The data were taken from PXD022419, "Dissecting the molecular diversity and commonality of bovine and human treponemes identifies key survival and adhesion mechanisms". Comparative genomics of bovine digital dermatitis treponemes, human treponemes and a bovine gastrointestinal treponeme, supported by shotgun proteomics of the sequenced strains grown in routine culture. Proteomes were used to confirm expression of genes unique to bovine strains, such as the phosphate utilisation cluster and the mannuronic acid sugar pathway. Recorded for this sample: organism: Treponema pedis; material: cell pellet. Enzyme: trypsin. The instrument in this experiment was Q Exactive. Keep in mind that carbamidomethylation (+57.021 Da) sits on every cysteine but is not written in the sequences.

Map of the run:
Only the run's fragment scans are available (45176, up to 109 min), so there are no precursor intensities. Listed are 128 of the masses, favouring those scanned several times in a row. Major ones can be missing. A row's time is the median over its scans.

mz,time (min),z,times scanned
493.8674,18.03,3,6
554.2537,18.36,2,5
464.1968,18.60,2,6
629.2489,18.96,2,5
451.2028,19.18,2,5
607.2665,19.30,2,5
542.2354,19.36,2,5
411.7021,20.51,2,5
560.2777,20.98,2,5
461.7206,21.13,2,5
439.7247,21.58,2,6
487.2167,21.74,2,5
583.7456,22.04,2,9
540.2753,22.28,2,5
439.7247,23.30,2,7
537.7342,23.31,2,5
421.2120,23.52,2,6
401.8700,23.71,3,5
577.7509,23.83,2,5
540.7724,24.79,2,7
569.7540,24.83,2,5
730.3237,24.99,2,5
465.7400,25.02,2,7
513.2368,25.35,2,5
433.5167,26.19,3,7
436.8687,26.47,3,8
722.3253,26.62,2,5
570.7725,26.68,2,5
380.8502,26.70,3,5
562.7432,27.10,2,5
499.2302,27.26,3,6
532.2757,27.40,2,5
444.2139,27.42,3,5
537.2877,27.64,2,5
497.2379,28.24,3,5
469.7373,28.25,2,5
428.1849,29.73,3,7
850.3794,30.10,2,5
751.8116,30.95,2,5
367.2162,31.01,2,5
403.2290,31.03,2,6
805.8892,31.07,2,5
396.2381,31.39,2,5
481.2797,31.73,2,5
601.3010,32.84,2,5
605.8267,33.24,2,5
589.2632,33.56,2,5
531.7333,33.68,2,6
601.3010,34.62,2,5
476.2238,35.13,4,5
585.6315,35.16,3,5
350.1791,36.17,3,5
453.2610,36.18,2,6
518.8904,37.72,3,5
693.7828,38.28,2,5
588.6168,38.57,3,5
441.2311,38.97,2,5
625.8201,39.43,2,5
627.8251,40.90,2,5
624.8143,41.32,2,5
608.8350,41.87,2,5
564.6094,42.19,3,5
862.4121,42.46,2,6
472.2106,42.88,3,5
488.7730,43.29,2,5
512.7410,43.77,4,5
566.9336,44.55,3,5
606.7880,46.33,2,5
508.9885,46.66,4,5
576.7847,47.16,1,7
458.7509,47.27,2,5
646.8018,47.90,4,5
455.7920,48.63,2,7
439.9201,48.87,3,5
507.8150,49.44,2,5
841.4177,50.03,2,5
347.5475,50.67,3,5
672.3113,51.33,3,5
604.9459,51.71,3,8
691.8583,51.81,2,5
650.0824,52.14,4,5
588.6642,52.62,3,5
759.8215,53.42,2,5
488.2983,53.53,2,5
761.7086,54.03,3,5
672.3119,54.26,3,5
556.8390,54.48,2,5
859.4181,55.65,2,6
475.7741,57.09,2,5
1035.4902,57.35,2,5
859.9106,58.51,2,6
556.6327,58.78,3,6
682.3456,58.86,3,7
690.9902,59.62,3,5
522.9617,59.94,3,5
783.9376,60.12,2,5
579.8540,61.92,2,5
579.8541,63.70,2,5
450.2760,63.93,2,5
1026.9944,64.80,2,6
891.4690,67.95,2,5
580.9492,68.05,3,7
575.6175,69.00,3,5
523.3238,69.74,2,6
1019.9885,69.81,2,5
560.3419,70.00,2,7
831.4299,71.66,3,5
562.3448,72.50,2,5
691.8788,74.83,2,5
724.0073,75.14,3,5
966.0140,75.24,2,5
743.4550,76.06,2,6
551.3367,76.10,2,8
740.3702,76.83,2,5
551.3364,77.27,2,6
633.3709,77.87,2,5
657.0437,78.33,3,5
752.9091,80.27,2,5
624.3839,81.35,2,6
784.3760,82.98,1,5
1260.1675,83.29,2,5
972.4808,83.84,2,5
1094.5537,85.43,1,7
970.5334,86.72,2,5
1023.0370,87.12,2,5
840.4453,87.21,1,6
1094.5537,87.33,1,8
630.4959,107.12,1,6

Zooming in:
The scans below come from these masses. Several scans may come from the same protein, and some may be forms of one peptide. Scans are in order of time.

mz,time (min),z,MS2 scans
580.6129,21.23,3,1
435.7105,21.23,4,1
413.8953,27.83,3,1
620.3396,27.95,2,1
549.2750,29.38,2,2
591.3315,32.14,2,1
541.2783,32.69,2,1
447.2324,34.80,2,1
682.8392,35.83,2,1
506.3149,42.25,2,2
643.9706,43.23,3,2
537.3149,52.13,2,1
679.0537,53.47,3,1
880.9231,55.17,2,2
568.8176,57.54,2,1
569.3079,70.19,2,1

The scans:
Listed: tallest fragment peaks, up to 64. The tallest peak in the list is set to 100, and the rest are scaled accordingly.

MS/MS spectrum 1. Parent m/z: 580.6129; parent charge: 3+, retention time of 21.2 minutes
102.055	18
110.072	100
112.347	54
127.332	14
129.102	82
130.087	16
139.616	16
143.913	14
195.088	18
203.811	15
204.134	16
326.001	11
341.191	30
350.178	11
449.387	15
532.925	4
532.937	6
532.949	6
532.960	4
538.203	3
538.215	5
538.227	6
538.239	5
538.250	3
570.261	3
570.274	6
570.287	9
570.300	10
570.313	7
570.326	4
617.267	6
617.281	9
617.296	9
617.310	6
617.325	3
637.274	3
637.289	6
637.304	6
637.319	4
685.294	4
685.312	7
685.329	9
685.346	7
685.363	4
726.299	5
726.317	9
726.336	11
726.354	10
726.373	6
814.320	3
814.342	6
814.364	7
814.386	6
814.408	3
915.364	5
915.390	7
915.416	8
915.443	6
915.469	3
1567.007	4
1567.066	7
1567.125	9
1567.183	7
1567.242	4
Shortlist:
* TDHTTVAVTEDGTAHGK (0.90)
Fragment ions: 102.055 = imm(E); 110.072 = imm(H); 129.102 = y1-H2O+; 130.087 = y1-NH3+; 204.134 = y2+; 341.191 = y3+; 538.227 = b5-H2O+; 570.300 = y6+; 637.289 = b6-H2O+; 685.329 = y7+; 726.336 = b7+; 814.364 = y8+; 915.416 = y9+

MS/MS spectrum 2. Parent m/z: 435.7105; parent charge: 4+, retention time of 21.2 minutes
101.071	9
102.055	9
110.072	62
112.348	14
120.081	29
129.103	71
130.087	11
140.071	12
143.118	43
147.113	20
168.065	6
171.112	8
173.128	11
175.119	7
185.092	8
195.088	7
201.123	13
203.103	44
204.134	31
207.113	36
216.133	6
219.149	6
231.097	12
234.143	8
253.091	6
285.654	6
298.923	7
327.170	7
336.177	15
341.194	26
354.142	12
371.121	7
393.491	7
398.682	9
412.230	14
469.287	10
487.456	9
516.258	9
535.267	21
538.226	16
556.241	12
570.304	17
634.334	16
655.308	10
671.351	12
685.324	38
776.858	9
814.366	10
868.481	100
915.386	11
The same neutral mass as scan 1, in a different charge state and at about the same time. The peaks in common include that scan's y2+, y3+, y6+, y7+ and y8+.
Shortlist:
* TDHTTVAVTEDGTAHGK (0.99)
Fragment ions: 102.055 = imm(E); 110.072 = imm(H); 129.103 = y1-H2O+; 130.087 = y1-NH3+; 147.113 = y1+; 204.134 = y2+; 285.654 = y6++; 341.194 = y3+; 354.142 = b3+; 398.682 = y8-H2O++; 412.230 = y4+; 538.226 = b5-H2O+; 556.241 = b5+; 570.304 = y6+; 655.308 = b6+; 685.324 = y7+; 814.366 = y8+

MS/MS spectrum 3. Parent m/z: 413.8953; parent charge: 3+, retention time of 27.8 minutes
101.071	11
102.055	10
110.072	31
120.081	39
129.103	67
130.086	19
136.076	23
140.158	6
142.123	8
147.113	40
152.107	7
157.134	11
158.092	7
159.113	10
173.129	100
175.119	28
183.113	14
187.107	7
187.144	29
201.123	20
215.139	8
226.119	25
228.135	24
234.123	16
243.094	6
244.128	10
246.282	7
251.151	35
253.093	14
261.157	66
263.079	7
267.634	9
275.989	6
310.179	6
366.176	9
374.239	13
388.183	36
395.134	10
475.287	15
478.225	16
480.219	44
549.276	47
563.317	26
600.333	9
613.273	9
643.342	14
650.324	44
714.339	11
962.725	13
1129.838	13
Shortlist:
* LHDNVSVTLNK (0.99)
Fragment ions: 110.072 = imm(H); 129.103 = y1-H2O+; 130.086 = y1-NH3+; 147.113 = y1+; 244.128 = y2-NH3+; 251.151 = b2+; 261.157 = y2+; 366.176 = b3+; 374.239 = y3+; 475.287 = y4+; 480.219 = b4+

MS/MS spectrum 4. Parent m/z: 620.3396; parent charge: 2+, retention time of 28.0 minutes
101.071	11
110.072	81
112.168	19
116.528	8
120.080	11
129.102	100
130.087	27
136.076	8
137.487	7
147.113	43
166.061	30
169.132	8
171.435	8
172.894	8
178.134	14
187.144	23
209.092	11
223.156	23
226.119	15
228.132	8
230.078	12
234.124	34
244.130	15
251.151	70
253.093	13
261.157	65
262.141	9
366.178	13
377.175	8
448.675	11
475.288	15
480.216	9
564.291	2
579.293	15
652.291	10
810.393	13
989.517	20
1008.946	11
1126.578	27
Same neutral mass as scan 3, at another charge and at about the same time. Recurring here: that scan's b2+, b3+, b4+, y1+, y2+ and y4+.
Shortlist:
* LHDNVSVTLNK (0.99)
Fragment ions: 110.072 = imm(H); 129.102 = y1-H2O+; 130.087 = y1-NH3+; 147.113 = y1+; 223.156 = a2+; 230.078 = int. DN; 244.130 = y2-NH3+; 251.151 = b2+; 253.093 = int. HD; 261.157 = y2+; 366.178 = b3+; 475.288 = y4+; 480.216 = b4+; 579.293 = b5+; 989.517 = y9+; 1126.578 = y10+

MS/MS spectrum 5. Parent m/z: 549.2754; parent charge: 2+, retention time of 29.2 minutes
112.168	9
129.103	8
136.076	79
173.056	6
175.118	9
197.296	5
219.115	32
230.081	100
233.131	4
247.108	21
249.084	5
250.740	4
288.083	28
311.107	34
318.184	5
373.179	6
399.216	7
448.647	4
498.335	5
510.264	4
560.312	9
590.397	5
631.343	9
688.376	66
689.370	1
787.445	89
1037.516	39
Shortlist:
* YM(+15.99)VGAGINTR (0.99)
Fragment ions: 136.076 = imm(Y); 175.118 = y1+; 247.108 = b2-CH4SO+; 311.107 = b2+; 373.179 = y3-NH3+; 560.312 = y5+; 631.343 = y6+; 688.376 = y7+; 787.445 = y8+

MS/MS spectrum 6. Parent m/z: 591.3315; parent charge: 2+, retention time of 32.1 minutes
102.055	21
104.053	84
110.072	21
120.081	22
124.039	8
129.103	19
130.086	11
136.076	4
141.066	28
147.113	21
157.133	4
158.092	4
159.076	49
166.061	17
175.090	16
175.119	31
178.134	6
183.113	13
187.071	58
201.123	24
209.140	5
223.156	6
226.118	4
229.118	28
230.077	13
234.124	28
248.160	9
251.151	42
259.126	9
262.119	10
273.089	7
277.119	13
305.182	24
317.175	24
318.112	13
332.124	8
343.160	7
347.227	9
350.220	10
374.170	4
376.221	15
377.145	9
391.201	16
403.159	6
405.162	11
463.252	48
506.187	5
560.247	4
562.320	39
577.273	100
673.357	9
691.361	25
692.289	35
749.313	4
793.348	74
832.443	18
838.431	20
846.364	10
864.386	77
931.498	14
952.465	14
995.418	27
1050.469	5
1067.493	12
Shortlist:
* LHVAEEGVSLK (0.90)
Fragment ions: 102.055 = imm(E); 110.072 = imm(H); 129.103 = y1-H2O+; 130.086 = y1-NH3+; 147.113 = y1+; 223.156 = a2+; 251.151 = b2+; 347.227 = y3+; 350.220 = b3+; 832.443 = y8+; 931.498 = y9+
Apparently also in the isolation window: IDNFEVSAGTK, charge 2, m/z 590.80; its peaks: 229.118 = b2+; 248.160 = y2+; 305.182 = y3+; 343.160 = b3+; 376.221 = y4+; 463.252 = y5+; 562.320 = y6+; 691.361 = y7+; 838.431 = y8+

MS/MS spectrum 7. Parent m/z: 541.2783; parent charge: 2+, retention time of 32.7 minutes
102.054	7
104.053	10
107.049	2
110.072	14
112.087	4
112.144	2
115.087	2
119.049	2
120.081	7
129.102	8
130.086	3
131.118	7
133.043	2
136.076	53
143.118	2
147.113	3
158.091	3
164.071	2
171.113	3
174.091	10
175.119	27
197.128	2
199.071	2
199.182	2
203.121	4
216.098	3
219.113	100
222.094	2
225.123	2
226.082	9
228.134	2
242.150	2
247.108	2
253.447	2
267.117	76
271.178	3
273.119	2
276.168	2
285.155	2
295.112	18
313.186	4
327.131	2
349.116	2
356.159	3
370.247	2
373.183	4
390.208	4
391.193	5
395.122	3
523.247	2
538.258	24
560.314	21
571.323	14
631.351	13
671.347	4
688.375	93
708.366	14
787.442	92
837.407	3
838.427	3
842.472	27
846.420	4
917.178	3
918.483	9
Compared with scan 5, this peptide measures about 15.99 Da lighter. Shared peaks include that scan's y1+, y5+, y6+, y7+ and y8+. Moved by the same mass: that scan's b2+ to 295.112.
Shortlist:
* YMVGAGINTR (0.99)
Fragment ions: 104.053 = imm(M); 112.087 = imm(R-NH3); 136.076 = imm(Y); 143.118 = int. GI-CO; 158.091 = y1-NH3+; 171.113 = int. GI; 175.119 = y1+; 216.098 = int. NT; 228.134 = int. IN; 242.150 = int. AGI; 267.117 = a2+; 276.168 = y2+; 285.155 = int. GIN; 295.112 = b2+; 373.183 = y3-NH3+; 390.208 = y3+; 560.314 = y5+; 631.351 = y6+; 671.347 = y7-NH3+; 688.375 = y7+; 787.442 = y8+; 918.483 = y9+

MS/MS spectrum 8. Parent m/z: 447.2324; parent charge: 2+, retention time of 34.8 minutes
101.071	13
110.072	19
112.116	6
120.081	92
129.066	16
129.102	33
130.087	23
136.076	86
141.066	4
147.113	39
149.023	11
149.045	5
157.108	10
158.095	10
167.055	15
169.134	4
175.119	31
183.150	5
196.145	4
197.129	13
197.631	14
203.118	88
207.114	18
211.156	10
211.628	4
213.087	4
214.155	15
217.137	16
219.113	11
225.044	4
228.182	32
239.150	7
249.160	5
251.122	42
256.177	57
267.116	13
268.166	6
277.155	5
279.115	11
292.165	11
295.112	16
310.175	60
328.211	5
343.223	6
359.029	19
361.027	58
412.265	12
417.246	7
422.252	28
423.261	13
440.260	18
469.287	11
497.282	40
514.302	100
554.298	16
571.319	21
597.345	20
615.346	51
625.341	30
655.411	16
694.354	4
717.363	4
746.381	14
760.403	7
Shortlist:
* FMTPIER (0.99)
Fragment ions: 120.081 = imm(F); 157.108 = y1-H2O+; 158.095 = y1-NH3+; 175.119 = y1+; 251.122 = a2+; 279.115 = b2+; 417.246 = y3+; 514.302 = y4+; 597.345 = y5-H2O+; 615.346 = y5+; 746.381 = y6+

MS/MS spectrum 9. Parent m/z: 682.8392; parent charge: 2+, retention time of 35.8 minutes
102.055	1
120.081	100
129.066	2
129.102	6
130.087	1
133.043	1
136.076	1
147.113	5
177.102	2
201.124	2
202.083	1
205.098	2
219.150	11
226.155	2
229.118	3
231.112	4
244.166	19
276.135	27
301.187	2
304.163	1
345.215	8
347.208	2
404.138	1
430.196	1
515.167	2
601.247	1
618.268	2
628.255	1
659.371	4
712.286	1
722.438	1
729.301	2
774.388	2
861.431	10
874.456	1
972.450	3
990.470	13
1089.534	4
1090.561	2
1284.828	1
Shortlist:
* AGFVESDSNLTPK (0.99)
Fragment ions: 102.055 = imm(E); 120.081 = imm(F); 129.066 = b2+; 129.102 = y1-H2O+; 130.087 = y1-NH3+; 147.113 = y1+; 177.102 = int. GF-CO; 201.124 = int. VE-CO; 202.083 = int. SN; 205.098 = int. GF; 226.155 = y2-H2O+; 229.118 = int. VE; 244.166 = y2+; 276.135 = b3+; 304.163 = int. GFV; 345.215 = y3+; 404.138 = int. SDSN; 430.196 = int. DSNL; 659.371 = y6+; 861.431 = y8+; 972.450 = y9-H2O+; 990.470 = y9+; 1089.534 = y10+

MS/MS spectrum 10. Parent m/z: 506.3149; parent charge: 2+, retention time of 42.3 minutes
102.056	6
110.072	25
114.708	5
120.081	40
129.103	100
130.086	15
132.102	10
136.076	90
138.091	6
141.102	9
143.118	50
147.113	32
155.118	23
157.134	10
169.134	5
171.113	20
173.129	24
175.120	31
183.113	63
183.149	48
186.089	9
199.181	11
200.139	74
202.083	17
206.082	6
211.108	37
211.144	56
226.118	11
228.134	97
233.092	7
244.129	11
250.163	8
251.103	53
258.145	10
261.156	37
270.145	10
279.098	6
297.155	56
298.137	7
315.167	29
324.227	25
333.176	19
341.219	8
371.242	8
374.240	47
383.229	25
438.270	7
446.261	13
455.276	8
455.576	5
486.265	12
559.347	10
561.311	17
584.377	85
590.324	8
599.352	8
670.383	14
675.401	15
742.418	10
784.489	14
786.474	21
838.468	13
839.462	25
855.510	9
Shortlist:
* LNSLPILNK (0.99)
Fragment ions: 129.103 = y1-H2O+; 130.086 = y1-NH3+; 147.113 = y1+; 200.139 = a2+; 211.108 = b2-NH3+; 228.134 = b2+; 244.129 = y2-NH3+; 261.156 = y2+; 297.155 = b3-H2O+; 298.137 = b3-NH3+; 315.167 = b3+; 324.227 = int. LPI; 341.219 = int. ILN; 374.240 = y3+; 438.270 = int. PILN; 584.377 = y5+; 784.489 = y7+

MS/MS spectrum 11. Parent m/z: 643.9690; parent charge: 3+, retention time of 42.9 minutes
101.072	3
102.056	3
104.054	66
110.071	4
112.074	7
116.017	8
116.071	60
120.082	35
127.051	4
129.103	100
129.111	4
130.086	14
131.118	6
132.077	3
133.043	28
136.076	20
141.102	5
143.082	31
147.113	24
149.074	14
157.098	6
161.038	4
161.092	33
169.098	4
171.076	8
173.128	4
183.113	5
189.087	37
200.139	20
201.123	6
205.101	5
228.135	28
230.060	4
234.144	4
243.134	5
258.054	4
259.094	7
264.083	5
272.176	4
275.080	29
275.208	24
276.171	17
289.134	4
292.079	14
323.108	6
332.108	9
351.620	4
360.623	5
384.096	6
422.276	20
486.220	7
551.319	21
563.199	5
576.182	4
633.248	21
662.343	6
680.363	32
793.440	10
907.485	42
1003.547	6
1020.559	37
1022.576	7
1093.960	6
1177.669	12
Shortlist:
* STMCNCGVLNIEEFKK (0.99)
Fragment ions: 102.056 = imm(E); 104.054 = imm(M); 120.082 = imm(F); 129.103 = y1-H2O+; 130.086 = y1-NH3+; 133.043 = imm(C(cam)); 147.113 = y1+; 157.098 = int. GV; 161.092 = a2+; 171.076 = b2-H2O+; 189.087 = b2+; 200.139 = int. LN-CO; 228.135 = int. LN; 243.134 = int. IE; 259.094 = int. EE; 264.083 = int. MC-CO; 275.080 = int. CN; 275.208 = y2+; 276.171 = int. FK; 292.079 = int. MC; 422.276 = y3+; 486.220 = int. NIEE; 551.319 = y4+; 662.343 = y5-H2O+; 680.363 = y5+; 793.440 = y6+; 907.485 = y7+; 1003.547 = y8-NH3+

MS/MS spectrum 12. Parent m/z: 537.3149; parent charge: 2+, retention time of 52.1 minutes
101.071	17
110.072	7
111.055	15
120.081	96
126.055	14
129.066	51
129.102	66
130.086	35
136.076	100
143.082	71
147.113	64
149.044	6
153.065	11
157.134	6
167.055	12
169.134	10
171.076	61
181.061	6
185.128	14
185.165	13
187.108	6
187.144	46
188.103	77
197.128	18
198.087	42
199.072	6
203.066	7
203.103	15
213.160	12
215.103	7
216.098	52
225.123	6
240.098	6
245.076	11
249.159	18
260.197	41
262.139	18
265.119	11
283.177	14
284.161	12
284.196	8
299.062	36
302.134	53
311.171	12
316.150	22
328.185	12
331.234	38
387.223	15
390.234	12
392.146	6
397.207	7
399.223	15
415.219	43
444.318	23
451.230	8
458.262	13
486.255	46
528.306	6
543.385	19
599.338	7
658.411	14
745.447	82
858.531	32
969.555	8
Shortlist:
* NTLSDVLALK (0.99)
Fragment ions: 129.102 = y1-H2O+; 130.086 = y1-NH3+; 147.113 = y1+; 188.103 = a2+; 198.087 = b2-H2O+; 199.072 = b2-NH3+; 216.098 = b2+; 260.197 = y2+; 284.196 = int. VLA; 302.134 = int. SDV; 311.171 = b3-H2O+; 316.150 = int. LSD; 328.185 = int. DVL; 331.234 = y3+; 399.223 = int. DVLA; 415.219 = int. LSDV; 444.318 = y4+; 528.306 = precursor-H2O++; 543.385 = y5+; 658.411 = y6+; 745.447 = y7+; 858.531 = y8+

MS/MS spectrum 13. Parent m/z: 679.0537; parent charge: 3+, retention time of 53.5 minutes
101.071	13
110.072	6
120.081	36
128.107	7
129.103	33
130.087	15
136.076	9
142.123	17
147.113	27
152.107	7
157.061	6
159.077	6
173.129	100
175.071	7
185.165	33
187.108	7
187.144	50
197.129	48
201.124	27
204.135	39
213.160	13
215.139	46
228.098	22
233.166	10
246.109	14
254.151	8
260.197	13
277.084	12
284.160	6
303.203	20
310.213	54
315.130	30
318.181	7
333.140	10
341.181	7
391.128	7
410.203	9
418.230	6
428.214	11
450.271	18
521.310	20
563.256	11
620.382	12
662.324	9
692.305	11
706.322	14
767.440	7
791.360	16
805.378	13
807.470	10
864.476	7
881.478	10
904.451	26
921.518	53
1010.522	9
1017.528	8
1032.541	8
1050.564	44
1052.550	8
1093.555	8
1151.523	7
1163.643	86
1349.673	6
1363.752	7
Shortlist:
* LTLVSSASIIEGGPHDVVLK (0.90)
Fragment ions: 110.072 = imm(H); 129.103 = y1-H2O+; 130.087 = y1-NH3+; 147.113 = y1+; 187.144 = a2+; 197.129 = b2-H2O+; 215.139 = b2+; 228.098 = int. SSA-H2O; 246.109 = int. SSA; 260.197 = y2+; 310.213 = b3-H2O+; 333.140 = int. SSAS; 807.470 = y7+; 921.518 = y9+; 1032.541 = y10-H2O+; 1050.564 = y10+; 1163.643 = y11+; 1363.752 = y13+

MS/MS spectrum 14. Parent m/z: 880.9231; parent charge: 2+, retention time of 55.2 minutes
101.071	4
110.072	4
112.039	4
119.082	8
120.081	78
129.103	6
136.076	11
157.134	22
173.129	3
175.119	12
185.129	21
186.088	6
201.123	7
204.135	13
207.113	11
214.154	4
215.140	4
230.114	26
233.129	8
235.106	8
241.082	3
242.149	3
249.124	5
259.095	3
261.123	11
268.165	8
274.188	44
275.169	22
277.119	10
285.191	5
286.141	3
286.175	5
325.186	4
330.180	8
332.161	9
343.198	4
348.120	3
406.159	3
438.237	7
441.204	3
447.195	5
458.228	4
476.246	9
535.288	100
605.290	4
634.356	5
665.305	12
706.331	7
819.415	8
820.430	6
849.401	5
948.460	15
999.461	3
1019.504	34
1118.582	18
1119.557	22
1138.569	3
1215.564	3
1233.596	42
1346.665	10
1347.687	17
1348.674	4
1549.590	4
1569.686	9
Shortlist:
* LSFEEGVDSYVPYAGK (0.90)
Fragment ions: 120.081 = imm(F); 129.103 = y1-H2O+; 136.076 = imm(Y); 173.129 = a2+; 201.123 = b2+; 204.135 = y2+; 275.169 = y3+; 286.141 = int. EGV; 330.180 = b3-H2O+; 332.161 = int. PYA; 406.159 = int. FEE; 438.237 = y4+; 535.288 = y5+; 634.356 = y6+; 999.461 = y9+
Apparently also in the isolation window: ALTQLDVAELTESDVR, charge 2, m/z 880.46; its peaks: 175.119 = y1+; 185.129 = b2+; 274.188 = y2+; 286.175 = b3+; 476.246 = y4+; 605.290 = y5+; 819.415 = y7+; 948.460 = y8+; 1019.504 = y9+; 1233.596 = y11+

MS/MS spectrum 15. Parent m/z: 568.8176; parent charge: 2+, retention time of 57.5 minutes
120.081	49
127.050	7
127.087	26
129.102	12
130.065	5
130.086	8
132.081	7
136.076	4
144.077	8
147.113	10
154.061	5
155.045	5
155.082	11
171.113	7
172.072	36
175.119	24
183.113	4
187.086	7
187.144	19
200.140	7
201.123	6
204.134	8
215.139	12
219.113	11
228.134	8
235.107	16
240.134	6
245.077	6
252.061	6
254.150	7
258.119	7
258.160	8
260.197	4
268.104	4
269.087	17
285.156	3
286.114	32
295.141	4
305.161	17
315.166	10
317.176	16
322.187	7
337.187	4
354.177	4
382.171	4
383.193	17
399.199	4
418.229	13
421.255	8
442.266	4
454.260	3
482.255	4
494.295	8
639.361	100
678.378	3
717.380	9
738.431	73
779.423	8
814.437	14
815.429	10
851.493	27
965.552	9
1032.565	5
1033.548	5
Shortlist:
* NGNLVAFVFR (0.99)
Fragment ions: 120.081 = imm(F); 144.077 = a2+; 154.061 = b2-H2O+; 155.045 = b2-NH3+; 171.113 = int. VA; 172.072 = b2+; 175.119 = y1+; 200.140 = int. NL-CO; 219.113 = int. AF; 228.134 = int. NL; 258.119 = a3+; 268.104 = b3-H2O+; 269.087 = b3-NH3+; 285.156 = int. GNL; 286.114 = b3+; 305.161 = y2-NH3+; 322.187 = y2+; 382.171 = b4-NH3+; 399.199 = b4+; 421.255 = y3+; 639.361 = y5+; 738.431 = y6+; 965.552 = y8+

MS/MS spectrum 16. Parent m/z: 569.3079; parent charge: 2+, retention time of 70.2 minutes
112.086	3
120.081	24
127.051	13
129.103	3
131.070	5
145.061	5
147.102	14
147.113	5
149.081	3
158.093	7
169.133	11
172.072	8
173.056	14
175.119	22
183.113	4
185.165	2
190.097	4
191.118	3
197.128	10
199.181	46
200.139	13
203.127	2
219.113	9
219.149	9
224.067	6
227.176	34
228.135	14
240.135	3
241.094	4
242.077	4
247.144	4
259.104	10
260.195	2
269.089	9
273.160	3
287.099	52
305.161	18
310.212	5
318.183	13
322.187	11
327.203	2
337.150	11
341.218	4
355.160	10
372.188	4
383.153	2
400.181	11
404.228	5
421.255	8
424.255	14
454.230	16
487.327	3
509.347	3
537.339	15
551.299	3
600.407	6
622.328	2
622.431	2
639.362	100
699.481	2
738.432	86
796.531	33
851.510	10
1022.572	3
Compared with scan 15, this peptide measures about 0.98 Da heavier. The peaks in common include scan 15's y1+, y2+, y3+, y5+ and y6+. Moved by the same mass: that scan's b2+ to 173.056, b3+ to 287.099, b4+ to 400.181.
Shortlist:
* N(+0.98)GNLVAFVFR (0.95)
Fragment ions: 112.086 = imm(R-NH3); 120.081 = imm(F); 145.061 = a2+; 158.093 = y1-NH3+; 172.072 = int. GN; 173.056 = b2+; 175.119 = y1+; 191.118 = int. AF-CO; 200.139 = int. NL-CO; 219.113 = int. AF; 219.149 = int. FV-CO; 228.135 = int. NL; 247.144 = int. FV; 259.104 = a3+; 269.089 = b3-H2O+; 287.099 = b3+; 305.161 = y2-NH3+; 318.183 = int. VAF; 322.187 = y2+; 327.203 = int. NLV; 372.188 = a4+; 383.153 = b4-NH3+; 400.181 = b4+; 404.228 = y3-NH3+; 421.255 = y3+; 551.299 = y4-NH3+; 622.328 = y5-NH3+; 639.362 = y5+; 738.432 = y6+; 851.510 = y7+; 1022.572 = y9+

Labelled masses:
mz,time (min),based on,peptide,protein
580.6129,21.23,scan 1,TDHTTVAVTEDGTAHGK,guaB
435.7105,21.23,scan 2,TDHTTVAVTEDGTAHGK,guaB
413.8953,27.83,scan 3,LHDNVSVTLNK,guaB
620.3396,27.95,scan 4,LHDNVSVTLNK,guaB
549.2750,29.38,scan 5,YM(+15.99)VGAGINTR,guaB
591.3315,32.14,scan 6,LHVAEEGVSLK,guaB
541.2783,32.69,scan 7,YMVGAGINTR,guaB
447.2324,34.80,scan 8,FMTPIER,guaB
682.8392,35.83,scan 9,AGFVESDSNLTPK,guaB
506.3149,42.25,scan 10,LNSLPILNK,guaB
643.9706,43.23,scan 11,STMCNCGVLNIEEFKK,guaB
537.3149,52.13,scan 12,NTLSDVLALK,guaB
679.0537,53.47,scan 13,LTLVSSASIIEGGPHDVVLK,guaB
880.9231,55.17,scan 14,LSFEEGVDSYVPYAGK,guaB
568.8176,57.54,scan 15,NGNLVAFVFR,guaB
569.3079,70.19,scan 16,N(+0.98)GNLVAFVFR,guaB

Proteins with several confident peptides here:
- Scans 1, 2, 3, 4, 5, 6, 7, 8, 9, 10, 11, 12, 13, 14, 15 and 16: 12 peptides of Inosine 5-monophosphate dehydrogenase (guaB, S6A7W8, Treponema pedis). These scans cover residues 101-123, 126-142, 166-183, 194-212, 232-241, 427-453, 456-471 and 475-494 of its 504 residues.